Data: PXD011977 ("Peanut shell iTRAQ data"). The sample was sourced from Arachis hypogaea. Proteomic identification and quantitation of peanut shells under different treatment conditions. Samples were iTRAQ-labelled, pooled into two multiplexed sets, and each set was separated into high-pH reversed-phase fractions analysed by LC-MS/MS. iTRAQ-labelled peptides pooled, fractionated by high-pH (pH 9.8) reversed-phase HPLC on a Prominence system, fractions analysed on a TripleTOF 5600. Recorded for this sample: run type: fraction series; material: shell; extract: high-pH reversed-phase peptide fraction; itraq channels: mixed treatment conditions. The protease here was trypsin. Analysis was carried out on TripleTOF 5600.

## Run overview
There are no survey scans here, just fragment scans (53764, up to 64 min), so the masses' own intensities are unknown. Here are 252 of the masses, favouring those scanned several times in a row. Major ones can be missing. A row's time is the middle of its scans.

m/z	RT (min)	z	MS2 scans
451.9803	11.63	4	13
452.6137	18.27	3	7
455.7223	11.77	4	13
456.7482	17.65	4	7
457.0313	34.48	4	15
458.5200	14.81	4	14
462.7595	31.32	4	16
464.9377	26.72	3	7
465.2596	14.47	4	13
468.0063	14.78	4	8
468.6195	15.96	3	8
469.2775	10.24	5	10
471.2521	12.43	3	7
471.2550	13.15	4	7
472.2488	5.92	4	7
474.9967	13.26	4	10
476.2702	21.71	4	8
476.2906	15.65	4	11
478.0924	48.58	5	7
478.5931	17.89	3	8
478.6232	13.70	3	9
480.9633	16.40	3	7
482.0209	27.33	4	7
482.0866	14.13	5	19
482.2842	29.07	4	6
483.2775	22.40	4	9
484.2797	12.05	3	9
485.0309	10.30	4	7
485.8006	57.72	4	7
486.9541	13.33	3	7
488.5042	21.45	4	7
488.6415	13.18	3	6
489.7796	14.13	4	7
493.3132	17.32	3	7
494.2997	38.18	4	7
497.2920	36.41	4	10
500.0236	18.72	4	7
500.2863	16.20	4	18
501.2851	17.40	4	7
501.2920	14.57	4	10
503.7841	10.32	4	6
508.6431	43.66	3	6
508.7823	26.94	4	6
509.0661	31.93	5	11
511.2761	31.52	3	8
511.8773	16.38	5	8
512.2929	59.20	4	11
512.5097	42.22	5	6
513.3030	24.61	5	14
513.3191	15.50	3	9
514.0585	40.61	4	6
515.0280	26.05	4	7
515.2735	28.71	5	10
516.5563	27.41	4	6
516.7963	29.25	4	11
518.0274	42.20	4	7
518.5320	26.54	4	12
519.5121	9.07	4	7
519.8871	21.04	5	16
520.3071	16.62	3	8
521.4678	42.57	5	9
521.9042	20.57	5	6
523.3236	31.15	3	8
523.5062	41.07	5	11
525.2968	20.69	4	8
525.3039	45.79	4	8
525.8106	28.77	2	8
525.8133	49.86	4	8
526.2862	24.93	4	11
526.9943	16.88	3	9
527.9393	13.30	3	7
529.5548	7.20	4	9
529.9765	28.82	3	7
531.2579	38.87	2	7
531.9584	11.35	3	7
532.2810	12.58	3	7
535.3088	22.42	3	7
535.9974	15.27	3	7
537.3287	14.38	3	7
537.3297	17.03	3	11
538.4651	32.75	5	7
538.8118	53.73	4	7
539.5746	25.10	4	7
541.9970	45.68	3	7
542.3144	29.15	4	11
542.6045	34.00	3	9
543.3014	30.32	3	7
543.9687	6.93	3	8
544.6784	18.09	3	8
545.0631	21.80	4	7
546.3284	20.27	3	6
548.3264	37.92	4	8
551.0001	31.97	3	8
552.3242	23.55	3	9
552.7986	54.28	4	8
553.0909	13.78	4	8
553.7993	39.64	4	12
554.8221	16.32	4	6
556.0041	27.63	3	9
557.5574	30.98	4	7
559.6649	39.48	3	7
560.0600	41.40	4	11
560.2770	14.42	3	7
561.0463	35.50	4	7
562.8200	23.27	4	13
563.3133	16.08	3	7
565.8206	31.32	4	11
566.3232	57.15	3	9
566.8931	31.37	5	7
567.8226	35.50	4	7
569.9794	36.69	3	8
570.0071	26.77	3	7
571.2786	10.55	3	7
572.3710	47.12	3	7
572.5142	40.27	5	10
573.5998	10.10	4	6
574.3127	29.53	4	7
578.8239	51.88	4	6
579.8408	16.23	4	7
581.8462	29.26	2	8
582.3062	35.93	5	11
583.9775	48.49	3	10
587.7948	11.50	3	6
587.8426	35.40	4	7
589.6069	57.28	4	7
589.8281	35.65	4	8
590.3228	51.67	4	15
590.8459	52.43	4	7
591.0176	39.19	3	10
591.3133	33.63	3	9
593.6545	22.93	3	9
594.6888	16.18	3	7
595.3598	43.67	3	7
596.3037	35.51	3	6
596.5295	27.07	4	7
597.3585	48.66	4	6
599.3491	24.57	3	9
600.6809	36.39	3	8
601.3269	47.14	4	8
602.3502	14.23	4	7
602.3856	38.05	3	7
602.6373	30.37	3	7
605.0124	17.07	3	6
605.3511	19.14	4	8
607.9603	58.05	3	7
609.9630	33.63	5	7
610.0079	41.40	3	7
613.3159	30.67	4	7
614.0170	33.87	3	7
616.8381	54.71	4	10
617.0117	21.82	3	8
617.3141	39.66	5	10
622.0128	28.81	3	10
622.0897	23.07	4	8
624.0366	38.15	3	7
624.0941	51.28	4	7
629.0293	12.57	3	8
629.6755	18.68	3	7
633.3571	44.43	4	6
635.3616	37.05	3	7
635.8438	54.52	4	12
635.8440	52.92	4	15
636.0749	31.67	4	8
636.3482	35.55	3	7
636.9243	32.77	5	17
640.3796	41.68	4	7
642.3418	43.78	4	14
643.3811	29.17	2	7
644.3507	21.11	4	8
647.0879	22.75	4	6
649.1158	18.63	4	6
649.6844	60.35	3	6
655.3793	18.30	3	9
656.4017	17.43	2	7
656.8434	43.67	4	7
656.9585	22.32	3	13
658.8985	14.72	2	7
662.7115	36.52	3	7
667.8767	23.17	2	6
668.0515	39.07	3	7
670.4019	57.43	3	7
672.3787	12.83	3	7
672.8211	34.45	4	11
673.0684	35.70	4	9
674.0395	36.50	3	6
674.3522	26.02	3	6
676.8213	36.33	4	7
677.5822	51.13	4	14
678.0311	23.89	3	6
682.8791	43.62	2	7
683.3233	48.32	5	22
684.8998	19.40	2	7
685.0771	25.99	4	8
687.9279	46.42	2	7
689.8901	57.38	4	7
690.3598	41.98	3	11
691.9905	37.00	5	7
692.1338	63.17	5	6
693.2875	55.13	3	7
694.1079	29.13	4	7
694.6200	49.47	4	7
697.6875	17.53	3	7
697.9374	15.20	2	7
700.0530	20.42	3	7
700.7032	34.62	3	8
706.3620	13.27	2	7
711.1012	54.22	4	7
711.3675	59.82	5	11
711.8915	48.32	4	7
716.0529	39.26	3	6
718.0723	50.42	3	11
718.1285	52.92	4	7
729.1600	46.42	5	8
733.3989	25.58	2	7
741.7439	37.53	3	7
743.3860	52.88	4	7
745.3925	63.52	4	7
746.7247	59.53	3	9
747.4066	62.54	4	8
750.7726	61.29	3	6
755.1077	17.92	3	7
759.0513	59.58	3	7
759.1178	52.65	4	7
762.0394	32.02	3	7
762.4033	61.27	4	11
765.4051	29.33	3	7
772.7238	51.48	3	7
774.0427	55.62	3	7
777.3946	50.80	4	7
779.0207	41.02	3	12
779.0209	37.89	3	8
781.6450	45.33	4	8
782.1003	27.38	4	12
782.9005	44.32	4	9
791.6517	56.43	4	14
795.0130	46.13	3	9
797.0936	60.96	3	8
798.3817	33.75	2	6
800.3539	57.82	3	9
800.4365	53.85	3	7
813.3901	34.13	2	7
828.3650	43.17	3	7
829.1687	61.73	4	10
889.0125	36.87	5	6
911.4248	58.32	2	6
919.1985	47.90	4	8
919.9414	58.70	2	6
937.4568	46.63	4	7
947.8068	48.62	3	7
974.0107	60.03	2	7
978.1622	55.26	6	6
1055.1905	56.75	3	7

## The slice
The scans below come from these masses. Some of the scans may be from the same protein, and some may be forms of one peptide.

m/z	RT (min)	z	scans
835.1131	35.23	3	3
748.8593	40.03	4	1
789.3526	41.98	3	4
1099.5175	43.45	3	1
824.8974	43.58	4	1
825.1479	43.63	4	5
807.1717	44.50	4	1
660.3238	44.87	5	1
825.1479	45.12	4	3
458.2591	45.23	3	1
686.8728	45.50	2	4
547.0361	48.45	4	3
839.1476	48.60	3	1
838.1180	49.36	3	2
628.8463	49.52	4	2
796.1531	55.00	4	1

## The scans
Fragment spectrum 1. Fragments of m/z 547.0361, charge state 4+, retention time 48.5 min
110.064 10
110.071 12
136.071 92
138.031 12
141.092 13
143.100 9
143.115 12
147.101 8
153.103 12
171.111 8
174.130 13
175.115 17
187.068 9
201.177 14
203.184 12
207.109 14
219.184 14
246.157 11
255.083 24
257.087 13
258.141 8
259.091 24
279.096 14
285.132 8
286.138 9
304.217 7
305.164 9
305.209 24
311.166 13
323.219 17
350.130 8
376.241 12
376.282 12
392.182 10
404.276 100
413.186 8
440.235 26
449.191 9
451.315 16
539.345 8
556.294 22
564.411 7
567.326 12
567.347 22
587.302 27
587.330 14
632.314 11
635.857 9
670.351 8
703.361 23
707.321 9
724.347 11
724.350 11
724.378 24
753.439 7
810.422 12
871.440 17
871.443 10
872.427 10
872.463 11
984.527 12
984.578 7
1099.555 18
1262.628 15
Fragment assignments:
246.157 y2 +AR
440.235 y4 +GH
587.302 y5 +F
724.350 y6 +H
871.440 y7 +F
984.527 y8 +L
1099.555 y9 +D
1262.628 y10 +Y
404.276 b1 +[iTRAQ8plex]-V
567.347 b2 +Y
810.422 b5 +ADG
376.282 a1
539.345 a2
392.182 internal-IYD
110.071 immonium H
Assignment: [iTRAQ8plex]-VYADGIYDLFHFGHAR
Estimated probability: 99%
Lower-ranked matches: none
Protein: choline-phosphate cytidylyltransferase (Ahy_B04g069021, A0A444ZBD7)

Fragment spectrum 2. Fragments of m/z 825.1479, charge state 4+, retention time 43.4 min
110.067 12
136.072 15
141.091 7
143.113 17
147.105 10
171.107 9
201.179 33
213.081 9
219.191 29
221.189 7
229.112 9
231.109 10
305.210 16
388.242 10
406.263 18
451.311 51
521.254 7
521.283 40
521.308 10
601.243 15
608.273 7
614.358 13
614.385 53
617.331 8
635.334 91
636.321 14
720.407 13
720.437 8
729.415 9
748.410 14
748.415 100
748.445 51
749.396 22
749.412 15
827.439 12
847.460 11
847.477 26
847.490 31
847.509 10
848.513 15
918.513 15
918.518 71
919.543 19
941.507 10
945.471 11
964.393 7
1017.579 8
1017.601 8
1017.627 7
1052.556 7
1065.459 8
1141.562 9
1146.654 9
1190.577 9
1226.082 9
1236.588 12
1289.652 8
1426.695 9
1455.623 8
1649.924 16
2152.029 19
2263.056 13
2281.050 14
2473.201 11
Fragment assignments:
451.311 y1 +K[iTRAQ8plex]
614.385 y2 +Y
729.415 y3 +D
941.507 y5 +DP
1289.652 y8 +GYQ
1426.695 y9 +H
945.471 y13(2+)
2152.029 y15 +FD
2281.050 y16 +E
1190.577 y17(2+) +V
1226.082 y18(2+) +A
406.263 b1 +[iTRAQ8plex]-T
521.283 b2 +N[Deamidated]
635.334 b3 +N
748.415 b4 +I
847.477 b5 +V
918.518 b6 +A
1017.579 b7 +V
1146.654 b8 +E
1236.588 b19(2+)
636.321 y8-H2O(2+)
2263.056 y16-H2O
617.331 b3-H2O
749.412 b4 isotope
Assignment: [iTRAQ8plex]-TN[Deamidated]NIVAVEFDTFTNHGYQDPDYK[iTRAQ8plex]
Estimated probability: 85%
Lower-ranked matches: [iTRAQ8plex]-TNN[Deamidated]IVAVEFDTFTNHGYQDPDYK[iTRAQ8plex] (confidence 10%)
Protein: Legume lectin domain-containing protein (Ahy_B09g098661, A0A444XRU7)

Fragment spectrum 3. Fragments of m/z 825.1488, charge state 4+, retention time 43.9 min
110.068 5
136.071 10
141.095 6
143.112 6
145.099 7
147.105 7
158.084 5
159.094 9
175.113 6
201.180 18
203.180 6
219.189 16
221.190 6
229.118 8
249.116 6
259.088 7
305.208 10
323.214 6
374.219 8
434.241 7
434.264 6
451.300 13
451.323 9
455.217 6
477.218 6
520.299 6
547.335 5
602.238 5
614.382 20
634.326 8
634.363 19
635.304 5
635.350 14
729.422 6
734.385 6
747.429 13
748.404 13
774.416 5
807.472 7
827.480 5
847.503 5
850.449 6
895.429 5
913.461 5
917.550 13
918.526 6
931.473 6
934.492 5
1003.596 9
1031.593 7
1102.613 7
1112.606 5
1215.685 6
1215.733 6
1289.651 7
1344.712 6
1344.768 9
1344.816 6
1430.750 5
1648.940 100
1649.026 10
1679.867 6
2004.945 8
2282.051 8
The same precursor as scan 2. A modification may sit on another residue here, which would move the fragments between the two sites. Recurring here: that scan's y1, y2, y3 and y8.
Fragment assignments:
451.323 y1 +K[iTRAQ8plex]
614.382 y2 +Y
729.422 y3 +D
1289.651 y8
895.429 y12(2+)
2282.051 y16
520.299 b2 +[iTRAQ8plex]-TN
634.363 b3 +N
747.429 b4 +I
917.550 b6 +VA
110.068 immonium H
Assignment: [iTRAQ8plex]-TNNIVAVEFDTFTN[Deamidated]HGYQDPDYK[iTRAQ8plex]
Estimated probability: 70%
Lower-ranked matches: [iTRAQ8plex]-TNNIVAVEFDTFTNHGYQDPDYK[iTRAQ8plex] with an M+1 precursor (confidence 10%); something else (confidence 20%)
Protein: Legume lectin domain-containing protein (Ahy_B09g098661, A0A444XRU7), if the peptide is right

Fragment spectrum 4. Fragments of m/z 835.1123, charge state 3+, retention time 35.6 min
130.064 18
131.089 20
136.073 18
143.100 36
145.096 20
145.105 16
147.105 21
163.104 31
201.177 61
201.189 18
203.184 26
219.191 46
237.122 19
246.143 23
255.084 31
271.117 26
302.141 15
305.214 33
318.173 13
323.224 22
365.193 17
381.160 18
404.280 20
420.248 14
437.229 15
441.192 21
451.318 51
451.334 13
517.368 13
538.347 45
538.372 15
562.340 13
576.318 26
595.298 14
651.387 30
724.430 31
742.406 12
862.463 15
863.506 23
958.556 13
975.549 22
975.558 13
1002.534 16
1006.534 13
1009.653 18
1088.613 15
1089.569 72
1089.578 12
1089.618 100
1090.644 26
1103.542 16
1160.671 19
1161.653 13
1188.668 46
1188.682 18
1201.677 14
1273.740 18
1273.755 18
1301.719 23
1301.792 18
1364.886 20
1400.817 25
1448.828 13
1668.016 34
Fragment assignments: -
Assignment: no peptide assigned

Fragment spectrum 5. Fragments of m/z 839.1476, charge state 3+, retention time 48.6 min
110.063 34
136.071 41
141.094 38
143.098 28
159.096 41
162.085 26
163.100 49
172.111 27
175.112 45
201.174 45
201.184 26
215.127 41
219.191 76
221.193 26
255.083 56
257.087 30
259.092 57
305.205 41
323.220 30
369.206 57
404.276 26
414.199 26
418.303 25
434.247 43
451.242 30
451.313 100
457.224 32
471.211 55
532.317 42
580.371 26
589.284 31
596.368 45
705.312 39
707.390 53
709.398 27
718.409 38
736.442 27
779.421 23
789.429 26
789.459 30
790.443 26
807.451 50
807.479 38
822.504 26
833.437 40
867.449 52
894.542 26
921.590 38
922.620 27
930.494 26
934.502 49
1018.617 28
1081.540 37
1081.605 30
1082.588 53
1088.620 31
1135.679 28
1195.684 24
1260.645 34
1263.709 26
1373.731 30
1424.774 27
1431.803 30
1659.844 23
Fragment assignments:
451.313 y1 +K[iTRAQ8plex]
404.276 b1 +[iTRAQ8plex]-V
1195.684 b7
Assignment: [iTRAQ8plex]-VDNIRRHFEVHYPPK[iTRAQ8plex]
Estimated probability: 60%
Lower-ranked matches: something else (confidence 40%)
Protein: Exostosin GT47 domain-containing protein (Ahy_A02g005564, A0A445E708), if the peptide is right

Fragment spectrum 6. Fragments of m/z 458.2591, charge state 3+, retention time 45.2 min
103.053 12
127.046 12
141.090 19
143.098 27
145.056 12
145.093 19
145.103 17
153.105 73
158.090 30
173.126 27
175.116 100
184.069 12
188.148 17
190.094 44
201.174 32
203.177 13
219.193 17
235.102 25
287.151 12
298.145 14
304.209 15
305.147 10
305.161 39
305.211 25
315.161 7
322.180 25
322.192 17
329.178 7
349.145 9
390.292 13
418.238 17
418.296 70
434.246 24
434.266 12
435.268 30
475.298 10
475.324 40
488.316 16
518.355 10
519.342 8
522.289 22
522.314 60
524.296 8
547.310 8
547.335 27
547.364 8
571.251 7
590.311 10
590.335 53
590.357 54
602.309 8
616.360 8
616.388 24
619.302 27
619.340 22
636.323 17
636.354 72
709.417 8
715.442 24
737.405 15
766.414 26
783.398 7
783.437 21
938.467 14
Fragment assignments:
175.116 y1 +R
322.192 y2 +F
435.268 y3 +L
522.314 y4 +S
636.354 y5 +N
418.296 b1 +[iTRAQ8plex]-L
475.324 b2 +G
590.335 b3 +D
737.405 b4 +F
158.090 y1-NH3
305.161 y2-NH3
418.238 y3-NH3
709.417 a4
305.211 whole tag
Assignment: [iTRAQ8plex]-LGDFNSLFR
Estimated probability: 99%
Lower-ranked matches: none
Protein: Mitochondrial Rho GTPase (DS421_19g652850, A0A6B9V6X6)

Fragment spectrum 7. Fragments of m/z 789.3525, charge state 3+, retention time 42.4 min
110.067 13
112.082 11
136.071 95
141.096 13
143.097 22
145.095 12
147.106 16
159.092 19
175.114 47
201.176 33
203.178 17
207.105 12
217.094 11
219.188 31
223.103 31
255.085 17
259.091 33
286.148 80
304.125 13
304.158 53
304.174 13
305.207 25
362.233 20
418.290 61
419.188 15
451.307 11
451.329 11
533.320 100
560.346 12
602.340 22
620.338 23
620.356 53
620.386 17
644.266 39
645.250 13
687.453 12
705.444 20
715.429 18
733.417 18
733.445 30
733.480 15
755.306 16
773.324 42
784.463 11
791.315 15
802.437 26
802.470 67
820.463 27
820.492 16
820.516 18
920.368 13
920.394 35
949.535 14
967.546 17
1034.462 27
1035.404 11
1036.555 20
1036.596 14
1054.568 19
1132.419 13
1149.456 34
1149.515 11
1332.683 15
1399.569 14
Fragment assignments: -
Assignment: unknown

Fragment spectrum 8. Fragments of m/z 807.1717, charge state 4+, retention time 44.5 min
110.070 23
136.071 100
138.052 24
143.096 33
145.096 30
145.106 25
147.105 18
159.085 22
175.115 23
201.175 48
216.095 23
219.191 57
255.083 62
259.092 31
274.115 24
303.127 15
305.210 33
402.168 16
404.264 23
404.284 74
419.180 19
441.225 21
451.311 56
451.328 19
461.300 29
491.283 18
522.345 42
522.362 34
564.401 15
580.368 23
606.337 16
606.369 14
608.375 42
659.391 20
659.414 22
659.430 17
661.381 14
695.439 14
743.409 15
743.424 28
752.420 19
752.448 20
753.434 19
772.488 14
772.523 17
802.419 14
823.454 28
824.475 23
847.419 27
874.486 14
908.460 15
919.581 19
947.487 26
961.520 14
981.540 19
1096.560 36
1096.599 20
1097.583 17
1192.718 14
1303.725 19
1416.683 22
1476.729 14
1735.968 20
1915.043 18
Fragment assignments:
451.311 y1 +K[iTRAQ8plex]
522.362 y2 +A
659.414 y3 +H
772.488 y4 +L
919.581 y5 +F
1735.968 y12
404.284 b1 +[iTRAQ8plex]-V
461.300 b2 +G
608.375 b3 +F
752.420 b5 +SG
823.454 b6 +A
981.540 b8 +TG
1096.560 b9 +D
1303.725 y8-NH3
580.368 a3
802.419 precursor-NH3(4+)
110.070 immonium H
Assignment: [iTRAQ8plex]-VGFSGATGDYTQTNSIQSWFLHAK[iTRAQ8plex] with an M+2 precursor
Estimated probability: 80%
Lower-ranked matches: [iTRAQ8plex]-VGFSGATGDYTQTN[Deamidated]SIQSWFLHAK[iTRAQ8plex] with an M+1 precursor (confidence 10%)
Protein: Legume lectin domain-containing protein (Ahy_B09g098661, A0A444XRU7)

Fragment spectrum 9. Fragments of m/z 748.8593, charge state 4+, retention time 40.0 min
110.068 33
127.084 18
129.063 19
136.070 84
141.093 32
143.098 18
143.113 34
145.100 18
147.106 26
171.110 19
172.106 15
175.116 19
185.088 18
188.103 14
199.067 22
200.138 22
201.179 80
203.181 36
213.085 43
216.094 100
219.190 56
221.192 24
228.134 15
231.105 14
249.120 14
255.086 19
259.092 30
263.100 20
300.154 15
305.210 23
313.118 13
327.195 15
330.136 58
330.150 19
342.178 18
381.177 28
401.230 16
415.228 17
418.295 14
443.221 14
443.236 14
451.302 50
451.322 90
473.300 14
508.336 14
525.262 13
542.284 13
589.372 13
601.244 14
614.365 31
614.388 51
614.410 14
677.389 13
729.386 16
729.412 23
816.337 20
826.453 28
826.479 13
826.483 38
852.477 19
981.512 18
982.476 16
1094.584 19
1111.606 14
Compared with scan 2, the neutral mass is about 305.15 Da lighter. The peaks in common include that scan's y1, y2 and y3.
Fragment assignments:
451.322 y1 +K[iTRAQ8plex]
614.388 y2 +Y
729.412 y3 +D
826.453 y4 +P
216.094 b2 +TN
330.136 b3 +N
443.221 b4 +I
542.284 b5 +V
199.067 b2-NH3
313.118 b3-NH3
525.262 b5-NH3
188.103 a2
415.228 a4
300.154 internal-AVE
110.068 immonium H
305.210 whole tag
Assignment: TNNIVAVEFDTFTNHGYQDPDYK[iTRAQ8plex]
Estimated probability: 90%
Lower-ranked matches: none
Protein: Legume lectin domain-containing protein (Ahy_B09g098661, A0A444XRU7)

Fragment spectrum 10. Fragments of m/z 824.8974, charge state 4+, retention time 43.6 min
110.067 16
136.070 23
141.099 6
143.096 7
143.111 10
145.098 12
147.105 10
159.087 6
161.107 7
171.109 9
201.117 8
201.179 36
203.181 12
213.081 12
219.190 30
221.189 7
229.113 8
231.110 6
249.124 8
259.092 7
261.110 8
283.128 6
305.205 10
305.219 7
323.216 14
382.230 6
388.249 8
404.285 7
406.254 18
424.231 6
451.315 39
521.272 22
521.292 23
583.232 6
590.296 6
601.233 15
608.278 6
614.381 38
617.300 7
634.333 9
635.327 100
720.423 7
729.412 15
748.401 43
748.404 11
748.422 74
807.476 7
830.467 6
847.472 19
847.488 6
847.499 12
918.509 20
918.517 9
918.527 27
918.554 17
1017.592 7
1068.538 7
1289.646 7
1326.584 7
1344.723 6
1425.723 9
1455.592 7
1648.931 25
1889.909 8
Compared with scan 9, the neutral mass is about 304.15 Da heavier. Recurring here: scan 9's y1, y2 and y3.
Fragment assignments:
451.315 y1 +K[iTRAQ8plex]
614.381 y2 +Y
729.412 y3 +D
1289.646 y8
1889.909 y13
406.254 b1 +[iTRAQ8plex]-T
Assignment: [iTRAQ8plex]-TNNIVAVEFDTFTNHGYQDPDYK[iTRAQ8plex]
Estimated probability: 90%
Lower-ranked matches: none
Protein: Legume lectin domain-containing protein (Ahy_B09g098661, A0A444XRU7)

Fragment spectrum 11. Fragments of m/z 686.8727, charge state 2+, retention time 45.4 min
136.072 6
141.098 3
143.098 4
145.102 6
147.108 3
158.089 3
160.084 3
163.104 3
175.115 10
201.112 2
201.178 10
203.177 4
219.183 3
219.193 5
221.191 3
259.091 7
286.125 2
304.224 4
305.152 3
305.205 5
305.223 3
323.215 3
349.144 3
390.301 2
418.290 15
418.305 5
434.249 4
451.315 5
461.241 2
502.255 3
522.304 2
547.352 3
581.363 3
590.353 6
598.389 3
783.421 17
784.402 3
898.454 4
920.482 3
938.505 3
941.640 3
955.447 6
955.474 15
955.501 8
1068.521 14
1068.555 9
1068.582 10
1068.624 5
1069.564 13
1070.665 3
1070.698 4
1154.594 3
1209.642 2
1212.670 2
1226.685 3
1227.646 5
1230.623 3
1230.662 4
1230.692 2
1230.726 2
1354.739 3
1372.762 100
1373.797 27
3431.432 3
Fragment assignments:
522.304 y4
783.421 y6 +FN
898.454 y7 +D
955.474 y8 +G
418.305 b1 +[iTRAQ8plex]-L
590.353 b3 +GD
938.505 b6 +FNS
920.482 b6-H2O
390.301 a1
1372.762 precursor
Assignment: [iTRAQ8plex]-LGDFNSLFR
Estimated probability: 99%
Lower-ranked matches: none
Protein: Mitochondrial Rho GTPase (DS421_19g652850, A0A6B9V6X6)

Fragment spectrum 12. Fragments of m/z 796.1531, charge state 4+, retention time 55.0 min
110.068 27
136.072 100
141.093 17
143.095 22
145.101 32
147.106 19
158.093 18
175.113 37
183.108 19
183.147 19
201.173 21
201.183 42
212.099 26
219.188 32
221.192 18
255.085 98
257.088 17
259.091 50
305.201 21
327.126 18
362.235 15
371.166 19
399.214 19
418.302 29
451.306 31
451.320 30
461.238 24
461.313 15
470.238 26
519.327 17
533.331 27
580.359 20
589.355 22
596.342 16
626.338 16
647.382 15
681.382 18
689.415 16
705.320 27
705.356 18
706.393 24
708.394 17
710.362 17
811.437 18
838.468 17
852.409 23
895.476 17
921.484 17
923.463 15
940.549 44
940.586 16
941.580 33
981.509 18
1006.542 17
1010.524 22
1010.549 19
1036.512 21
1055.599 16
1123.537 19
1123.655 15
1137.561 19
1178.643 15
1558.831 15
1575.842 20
Fragment assignments:
1137.561 y9
418.302 b1 +[iTRAQ8plex]-L
533.331 b2 +D
1575.842 b11
158.093 y1-NH3
1558.831 b11-NH3
Assignment: [iTRAQ8plex]-LDLRDESQQVSLEQVMSPIMQQFR
Estimated probability: 60%
Lower-ranked matches: something else (confidence 40%)
Protein: Mitochondrial Rho GTPase (DS421_19g652850, A0A6B9V6X6), if the peptide is right

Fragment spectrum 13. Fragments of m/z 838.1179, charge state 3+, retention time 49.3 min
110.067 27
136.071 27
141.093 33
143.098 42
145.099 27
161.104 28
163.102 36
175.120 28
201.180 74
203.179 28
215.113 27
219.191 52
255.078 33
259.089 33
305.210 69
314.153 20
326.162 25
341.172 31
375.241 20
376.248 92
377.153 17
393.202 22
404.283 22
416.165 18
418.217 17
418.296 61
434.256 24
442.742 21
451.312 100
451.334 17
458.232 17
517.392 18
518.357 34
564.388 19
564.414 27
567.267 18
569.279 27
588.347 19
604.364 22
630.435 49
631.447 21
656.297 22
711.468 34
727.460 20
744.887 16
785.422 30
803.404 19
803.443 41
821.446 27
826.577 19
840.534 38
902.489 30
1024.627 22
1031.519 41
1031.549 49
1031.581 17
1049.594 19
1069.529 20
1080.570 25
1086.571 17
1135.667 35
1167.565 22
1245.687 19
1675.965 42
Fragment assignments:
451.312 y1 +K[iTRAQ8plex]
564.388 y2 +L
711.468 y3 +F
1024.627 y6 +AIE
376.248 b1 +[iTRAQ8plex]-A
803.404 b5
902.489 b6 +V
1031.519 b7 +E
1245.687 b9 +LT
1135.667 y7-H2O
785.422 b5-H2O
305.210 whole tag
Assignment: [iTRAQ8plex]-APDQSVELTNEAIEFLK[iTRAQ8plex]
Estimated probability: 99%
Lower-ranked matches: none
Protein: Mitochondrial Rho GTPase (DS421_19g652850, A0A6B9V6X6)

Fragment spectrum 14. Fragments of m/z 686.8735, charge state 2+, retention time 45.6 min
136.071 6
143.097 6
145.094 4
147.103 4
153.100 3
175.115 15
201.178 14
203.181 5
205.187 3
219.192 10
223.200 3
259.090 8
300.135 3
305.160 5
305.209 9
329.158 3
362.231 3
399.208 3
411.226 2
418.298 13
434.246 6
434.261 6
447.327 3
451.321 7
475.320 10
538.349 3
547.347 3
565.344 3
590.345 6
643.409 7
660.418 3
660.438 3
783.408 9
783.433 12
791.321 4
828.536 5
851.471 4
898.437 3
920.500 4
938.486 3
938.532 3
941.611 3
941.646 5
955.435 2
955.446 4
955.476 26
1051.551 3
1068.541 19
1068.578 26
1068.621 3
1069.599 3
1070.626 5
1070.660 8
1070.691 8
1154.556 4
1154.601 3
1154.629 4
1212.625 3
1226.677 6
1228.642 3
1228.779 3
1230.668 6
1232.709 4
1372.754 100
Same precursor as scan 11 and at about the same time. Shared peaks include that scan's b1, b3, b6, y6, y7 and y8.
Fragment assignments:
783.408 y6
898.437 y7 +D
955.476 y8 +G
418.298 b1 +[iTRAQ8plex]-L
475.320 b2 +G
590.345 b3 +D
851.471 b5 +FN
938.486 b6 +S
305.160 y2-NH3
447.327 a2
1372.754 precursor
Assignment: [iTRAQ8plex]-LGDFNSLFR
Estimated probability: 99%
Lower-ranked matches: none
Protein: Mitochondrial Rho GTPase (DS421_19g652850, A0A6B9V6X6)

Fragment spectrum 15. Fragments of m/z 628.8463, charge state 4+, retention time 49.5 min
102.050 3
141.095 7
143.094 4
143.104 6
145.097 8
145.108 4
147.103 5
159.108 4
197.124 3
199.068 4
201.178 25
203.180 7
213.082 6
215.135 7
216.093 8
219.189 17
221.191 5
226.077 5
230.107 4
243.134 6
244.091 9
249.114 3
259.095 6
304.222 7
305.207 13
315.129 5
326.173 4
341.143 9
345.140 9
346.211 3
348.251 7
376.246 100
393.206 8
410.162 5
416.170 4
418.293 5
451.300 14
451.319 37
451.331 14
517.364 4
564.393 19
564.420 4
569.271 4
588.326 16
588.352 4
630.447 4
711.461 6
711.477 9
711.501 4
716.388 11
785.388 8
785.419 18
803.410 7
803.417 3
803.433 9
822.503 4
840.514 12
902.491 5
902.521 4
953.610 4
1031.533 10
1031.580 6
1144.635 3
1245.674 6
The same neutral mass as scan 13, in a different charge state and at about the same time. The peaks in common include scan 13's b1, b5, b6, b7, b9, y1, y2 and y3.
Fragment assignments:
451.319 y1 +K[iTRAQ8plex]
564.393 y2 +L
711.477 y3 +F
840.514 y4 +E
953.610 y5 +I
376.246 b1 +[iTRAQ8plex]-A
588.326 b3 +PD
716.388 b4 +Q
803.417 b5 +S
902.491 b6 +V
1031.533 b7 +E
1144.635 b8 +L
1245.674 b9 +T
822.503 y4-H2O
785.419 b5-H2O
348.251 a1
243.134 internal-EL
244.091 internal-DQ
315.129 internal-NEA
341.143 internal-PDQ
345.140 internal-TNE
Assignment: [iTRAQ8plex]-APDQSVELTNEAIEFLK[iTRAQ8plex]
Estimated probability: 99%
Lower-ranked matches: none
Protein: Mitochondrial Rho GTPase (DS421_19g652850, A0A6B9V6X6)

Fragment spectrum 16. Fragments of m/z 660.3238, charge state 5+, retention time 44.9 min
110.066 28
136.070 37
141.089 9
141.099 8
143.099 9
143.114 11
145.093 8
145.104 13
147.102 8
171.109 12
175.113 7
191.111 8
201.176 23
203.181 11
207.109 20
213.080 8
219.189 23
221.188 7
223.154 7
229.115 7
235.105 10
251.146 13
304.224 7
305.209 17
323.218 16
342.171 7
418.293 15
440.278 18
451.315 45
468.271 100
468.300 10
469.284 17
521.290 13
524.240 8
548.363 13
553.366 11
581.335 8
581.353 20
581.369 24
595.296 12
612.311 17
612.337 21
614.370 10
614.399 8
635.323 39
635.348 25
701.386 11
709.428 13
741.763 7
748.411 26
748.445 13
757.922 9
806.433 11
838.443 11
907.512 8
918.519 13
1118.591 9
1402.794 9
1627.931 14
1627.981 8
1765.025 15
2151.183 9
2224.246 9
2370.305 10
Same neutral mass as scan 2, in a different charge state, but 2 min later. The peaks in common include scan 2's b2, b3, b4, b6, y1 and y2.
Fragment assignments:
451.315 y1 +K[iTRAQ8plex]
614.370 y2 +Y
521.290 b2 +[iTRAQ8plex]-TN[Deamidated]
635.323 b3 +N
748.411 b4 +I
918.519 b6 +VA
305.209 whole tag
Assignment: [iTRAQ8plex]-TN[Deamidated]NIVAVEFDTFTNHGYQDPDYK[iTRAQ8plex]
Estimated probability: 65%
Lower-ranked matches: [iTRAQ8plex]-TNN[Deamidated]IVAVEFDTFTNHGYQDPDYK[iTRAQ8plex] (confidence 10%); something else (confidence 25%)
Protein: Legume lectin domain-containing protein (Ahy_B09g098661, A0A444XRU7), if the peptide is right

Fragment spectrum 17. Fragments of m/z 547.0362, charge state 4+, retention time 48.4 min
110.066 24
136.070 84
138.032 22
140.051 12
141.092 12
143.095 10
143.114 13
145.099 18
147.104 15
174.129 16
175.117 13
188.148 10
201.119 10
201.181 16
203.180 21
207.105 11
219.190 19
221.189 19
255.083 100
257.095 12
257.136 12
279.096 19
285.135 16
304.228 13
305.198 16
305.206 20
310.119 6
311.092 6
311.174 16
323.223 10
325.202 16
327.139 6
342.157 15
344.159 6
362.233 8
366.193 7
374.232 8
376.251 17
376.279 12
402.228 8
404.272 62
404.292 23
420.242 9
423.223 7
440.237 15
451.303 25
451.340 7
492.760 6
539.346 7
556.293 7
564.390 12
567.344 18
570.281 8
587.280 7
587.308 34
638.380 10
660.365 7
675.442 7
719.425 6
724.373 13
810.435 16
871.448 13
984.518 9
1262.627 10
Same precursor as scan 1 and at about the same time. The peaks in common include scan 1's b2, b5, y4, y5, y7, y8 and y10.
Fragment assignments:
175.117 y1 +R
440.237 y4 +GHA
587.308 y5 +F
724.373 y6 +H
871.448 y7 +F
984.518 y8 +L
492.760 y8(2+)
1262.627 y10 +YD
567.344 b2 +[iTRAQ8plex]-VY
638.380 b3 +A
810.435 b5 +DG
366.193 y3-NH3
570.281 y5-NH3
376.279 a1
539.346 a2
Assignment: [iTRAQ8plex]-VYADGIYDLFHFGHAR
Estimated probability: 99%
Lower-ranked matches: none
Protein: choline-phosphate cytidylyltransferase (Ahy_B04g069021, A0A444ZBD7)

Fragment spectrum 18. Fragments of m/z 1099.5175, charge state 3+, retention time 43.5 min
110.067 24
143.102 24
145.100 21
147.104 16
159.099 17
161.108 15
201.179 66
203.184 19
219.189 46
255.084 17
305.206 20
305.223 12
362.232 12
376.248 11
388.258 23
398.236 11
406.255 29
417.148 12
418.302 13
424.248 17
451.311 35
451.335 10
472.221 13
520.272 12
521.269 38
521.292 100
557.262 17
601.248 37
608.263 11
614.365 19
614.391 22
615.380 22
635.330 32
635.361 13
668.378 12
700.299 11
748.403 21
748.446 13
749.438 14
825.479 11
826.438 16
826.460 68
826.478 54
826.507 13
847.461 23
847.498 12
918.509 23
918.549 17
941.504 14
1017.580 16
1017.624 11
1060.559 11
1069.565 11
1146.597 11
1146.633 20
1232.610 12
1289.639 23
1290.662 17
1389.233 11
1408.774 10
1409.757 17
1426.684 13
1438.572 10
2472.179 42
Same neutral mass as scan 10, in a different charge state and at about the same time. Shared peaks include scan 10's b1, y1, y2 and y8.
Fragment assignments:
451.311 y1 +K[iTRAQ8plex]
614.391 y2 +Y
826.460 y4 +PD
941.504 y5 +D
1069.565 y6 +Q
1232.610 y7 +Y
1289.639 y8 +G
1426.684 y9 +H
406.255 b1 +[iTRAQ8plex]-T
Assignment: [iTRAQ8plex]-TNNIVAVEFDTFTNHGYQDPDYK[iTRAQ8plex]
Estimated probability: 90%
Lower-ranked matches: none
Protein: Legume lectin domain-containing protein (Ahy_B09g098661, A0A444XRU7)

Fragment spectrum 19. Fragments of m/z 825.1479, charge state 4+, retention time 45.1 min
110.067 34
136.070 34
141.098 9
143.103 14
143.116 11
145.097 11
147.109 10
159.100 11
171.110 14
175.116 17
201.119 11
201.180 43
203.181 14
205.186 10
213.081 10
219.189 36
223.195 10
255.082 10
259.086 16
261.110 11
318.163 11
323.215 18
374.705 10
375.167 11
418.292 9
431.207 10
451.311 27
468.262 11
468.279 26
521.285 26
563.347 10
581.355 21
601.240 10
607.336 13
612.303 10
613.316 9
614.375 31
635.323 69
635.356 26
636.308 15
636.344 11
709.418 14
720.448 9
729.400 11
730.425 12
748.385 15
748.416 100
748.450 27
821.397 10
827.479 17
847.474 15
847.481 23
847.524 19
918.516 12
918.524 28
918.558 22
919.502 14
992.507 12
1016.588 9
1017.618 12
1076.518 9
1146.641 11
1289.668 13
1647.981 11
The same precursor as scan 2, but 2 min later. Recurring here: scan 2's b3, b4, b5, b6, b8, y1, y2 and y3.
Fragment assignments:
451.311 y1 +K[iTRAQ8plex]
614.375 y2 +Y
729.400 y3 +D
821.397 y11(2+)
1076.518 y15(2+)
521.285 b2 +[iTRAQ8plex]-TN[Deamidated]
635.323 b3 +N
748.416 b4 +I
847.481 b5 +V
918.516 b6 +A
1146.641 b8 +VE
636.308 y8-H2O(2+)
607.336 a3
Assignment: [iTRAQ8plex]-TN[Deamidated]NIVAVEFDTFTNHGYQDPDYK[iTRAQ8plex]
Estimated probability: 85%
Lower-ranked matches: something else (confidence 15%)
Protein: Legume lectin domain-containing protein (Ahy_B09g098661, A0A444XRU7)

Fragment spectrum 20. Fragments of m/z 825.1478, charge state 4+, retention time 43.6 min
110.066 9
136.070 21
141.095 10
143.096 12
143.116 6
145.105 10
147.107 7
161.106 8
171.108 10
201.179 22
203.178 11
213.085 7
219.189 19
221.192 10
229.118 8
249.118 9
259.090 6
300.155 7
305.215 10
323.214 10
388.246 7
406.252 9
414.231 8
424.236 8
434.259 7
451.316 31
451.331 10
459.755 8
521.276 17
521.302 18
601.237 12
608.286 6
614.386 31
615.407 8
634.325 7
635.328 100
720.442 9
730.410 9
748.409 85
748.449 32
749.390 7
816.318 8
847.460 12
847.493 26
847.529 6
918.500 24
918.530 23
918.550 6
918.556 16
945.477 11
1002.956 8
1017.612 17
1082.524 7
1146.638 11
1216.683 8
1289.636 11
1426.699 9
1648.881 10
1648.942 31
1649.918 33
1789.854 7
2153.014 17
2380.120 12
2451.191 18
Same precursor as scan 2 and at about the same time. A modification may sit on another residue here, which would move the fragments between the two sites. Shared peaks include that scan's b4, b5, b6, b8, y1, y2, y8 and y9.
Fragment assignments:
451.316 y1 +K[iTRAQ8plex]
614.386 y2 +Y
1289.636 y8
1426.699 y9 +H
1002.956 y14(2+)
2380.120 y17 +VEF
2451.191 y18 +A
635.328 b3 +[iTRAQ8plex]-TNN[Deamidated]
748.409 b4 +I
847.493 b5 +V
918.530 b6 +A
1017.612 b7 +V
1146.638 b8 +E
608.286 y7-NH3(2+)
730.410 b4-H2O
300.155 internal-AVE
305.215 whole tag
Assignment: [iTRAQ8plex]-TNN[Deamidated]IVAVEFDTFTNHGYQDPDYK[iTRAQ8plex]
Estimated probability: 60%
Lower-ranked matches: [iTRAQ8plex]-TN[Deamidated]NIVAVEFDTFTNHGYQDPDYK[iTRAQ8plex] (confidence 25%)
Protein: Legume lectin domain-containing protein (Ahy_B09g098661, A0A444XRU7)

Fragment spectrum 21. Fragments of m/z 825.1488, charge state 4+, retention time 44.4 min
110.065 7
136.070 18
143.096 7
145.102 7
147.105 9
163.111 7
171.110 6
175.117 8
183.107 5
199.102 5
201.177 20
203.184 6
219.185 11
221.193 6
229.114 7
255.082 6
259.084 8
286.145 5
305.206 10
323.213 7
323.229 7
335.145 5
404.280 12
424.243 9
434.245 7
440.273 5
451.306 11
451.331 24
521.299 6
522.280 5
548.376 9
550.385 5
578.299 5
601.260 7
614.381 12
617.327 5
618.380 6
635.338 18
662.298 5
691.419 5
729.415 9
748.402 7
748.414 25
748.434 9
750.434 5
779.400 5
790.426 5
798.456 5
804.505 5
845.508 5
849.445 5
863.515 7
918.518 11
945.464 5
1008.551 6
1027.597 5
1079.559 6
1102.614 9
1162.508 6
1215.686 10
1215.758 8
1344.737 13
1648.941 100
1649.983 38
Same precursor as scan 2. The peaks in common include scan 2's b3, b4, b6, y2, y3 and y13(2+).
Fragment assignments:
614.381 y2 +YK[iTRAQ8plex]
729.415 y3 +D
945.464 y13(2+)
635.338 b3 +[iTRAQ8plex]-TN[Deamidated]N
748.414 b4 +I
918.518 b6 +VA
617.327 b3-H2O
Assignment: [iTRAQ8plex]-TN[Deamidated]NIVAVEFDTFTNHGYQDPDYK[iTRAQ8plex]
Estimated probability: 55%
Lower-ranked matches: [iTRAQ8plex]-TNN[Deamidated]IVAVEFDTFTNHGYQDPDYK[iTRAQ8plex] (confidence 20%); something else (confidence 25%)
Protein: Legume lectin domain-containing protein (Ahy_B09g098661, A0A444XRU7), if the peptide is right

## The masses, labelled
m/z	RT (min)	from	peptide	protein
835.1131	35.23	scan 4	unknown	-
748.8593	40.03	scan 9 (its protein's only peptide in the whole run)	TNNIVAVEFDTFTNHGYQDPDYK[iTRAQ8plex]	Legume lectin domain-containing protein (A0A444XRU7) (rests on one peptide)
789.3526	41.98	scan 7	unknown	-
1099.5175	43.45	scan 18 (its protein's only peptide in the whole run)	[iTRAQ8plex]-TNNIVAVEFDTFTNHGYQDPDYK[iTRAQ8plex]	Legume lectin domain-containing protein (A0A444XRU7) (rests on one peptide)
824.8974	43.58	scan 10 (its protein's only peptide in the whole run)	[iTRAQ8plex]-TNNIVAVEFDTFTNHGYQDPDYK[iTRAQ8plex]	Legume lectin domain-containing protein (A0A444XRU7) (rests on one peptide)
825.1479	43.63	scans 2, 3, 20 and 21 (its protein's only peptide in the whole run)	[iTRAQ8plex]-TN[Deamidated]NIVAVEFDTFTNHGYQDPDYK[iTRAQ8plex] (site uncertain)	Legume lectin domain-containing protein (A0A444XRU7) (rests on one peptide)
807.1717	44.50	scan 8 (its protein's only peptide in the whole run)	[iTRAQ8plex]-VGFSGATGDYTQTNSIQSWFLHAK[iTRAQ8plex] with an M+2 precursor (uncertain)	Legume lectin domain-containing protein (A0A444XRU7) (rests on one peptide)
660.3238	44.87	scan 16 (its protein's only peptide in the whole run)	[iTRAQ8plex]-TN[Deamidated]NIVAVEFDTFTNHGYQDPDYK[iTRAQ8plex] (uncertain)	Legume lectin domain-containing protein (A0A444XRU7), if the peptide is right (rests on one peptide)
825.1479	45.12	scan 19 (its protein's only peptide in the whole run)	[iTRAQ8plex]-TN[Deamidated]NIVAVEFDTFTNHGYQDPDYK[iTRAQ8plex]	Legume lectin domain-containing protein (A0A444XRU7) (rests on one peptide)
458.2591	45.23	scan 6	[iTRAQ8plex]-LGDFNSLFR	Mitochondrial Rho GTPase (A0A6B9V6X6)
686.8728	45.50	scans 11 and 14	[iTRAQ8plex]-LGDFNSLFR	Mitochondrial Rho GTPase (A0A6B9V6X6)
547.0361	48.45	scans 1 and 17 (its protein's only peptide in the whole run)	[iTRAQ8plex]-VYADGIYDLFHFGHAR	choline-phosphate cytidylyltransferase (A0A444ZBD7) (rests on one peptide)
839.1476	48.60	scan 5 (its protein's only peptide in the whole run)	[iTRAQ8plex]-VDNIRRHFEVHYPPK[iTRAQ8plex] (uncertain)	Exostosin GT47 domain-containing protein (A0A445E708), if the peptide is right (rests on one peptide)
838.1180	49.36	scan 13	[iTRAQ8plex]-APDQSVELTNEAIEFLK[iTRAQ8plex]	Mitochondrial Rho GTPase (A0A6B9V6X6)
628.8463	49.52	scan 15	[iTRAQ8plex]-APDQSVELTNEAIEFLK[iTRAQ8plex]	Mitochondrial Rho GTPase (A0A6B9V6X6)
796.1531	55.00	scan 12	[iTRAQ8plex]-LDLRDESQQVSLEQVMSPIMQQFR (uncertain)	Mitochondrial Rho GTPase (A0A6B9V6X6), if the peptide is right

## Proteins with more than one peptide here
- Scans 2, 8, 9, 10, 18, 19 and 20: 2 peptides of Legume lectin domain-containing protein (Ahy_B09g098661, A0A444XRU7). These scans cover residues 152-174 and 243-266 of its 320 residues. Scans 3, 16 and 21 may belong here too.
- Scans 6, 11, 13, 14 and 15: 2 peptides of Mitochondrial Rho GTPase (DS421_19g652850, A0A6B9V6X6). These scans cover residues 306-322 and 577-585 of its 671 residues. Scan 12 may belong here too.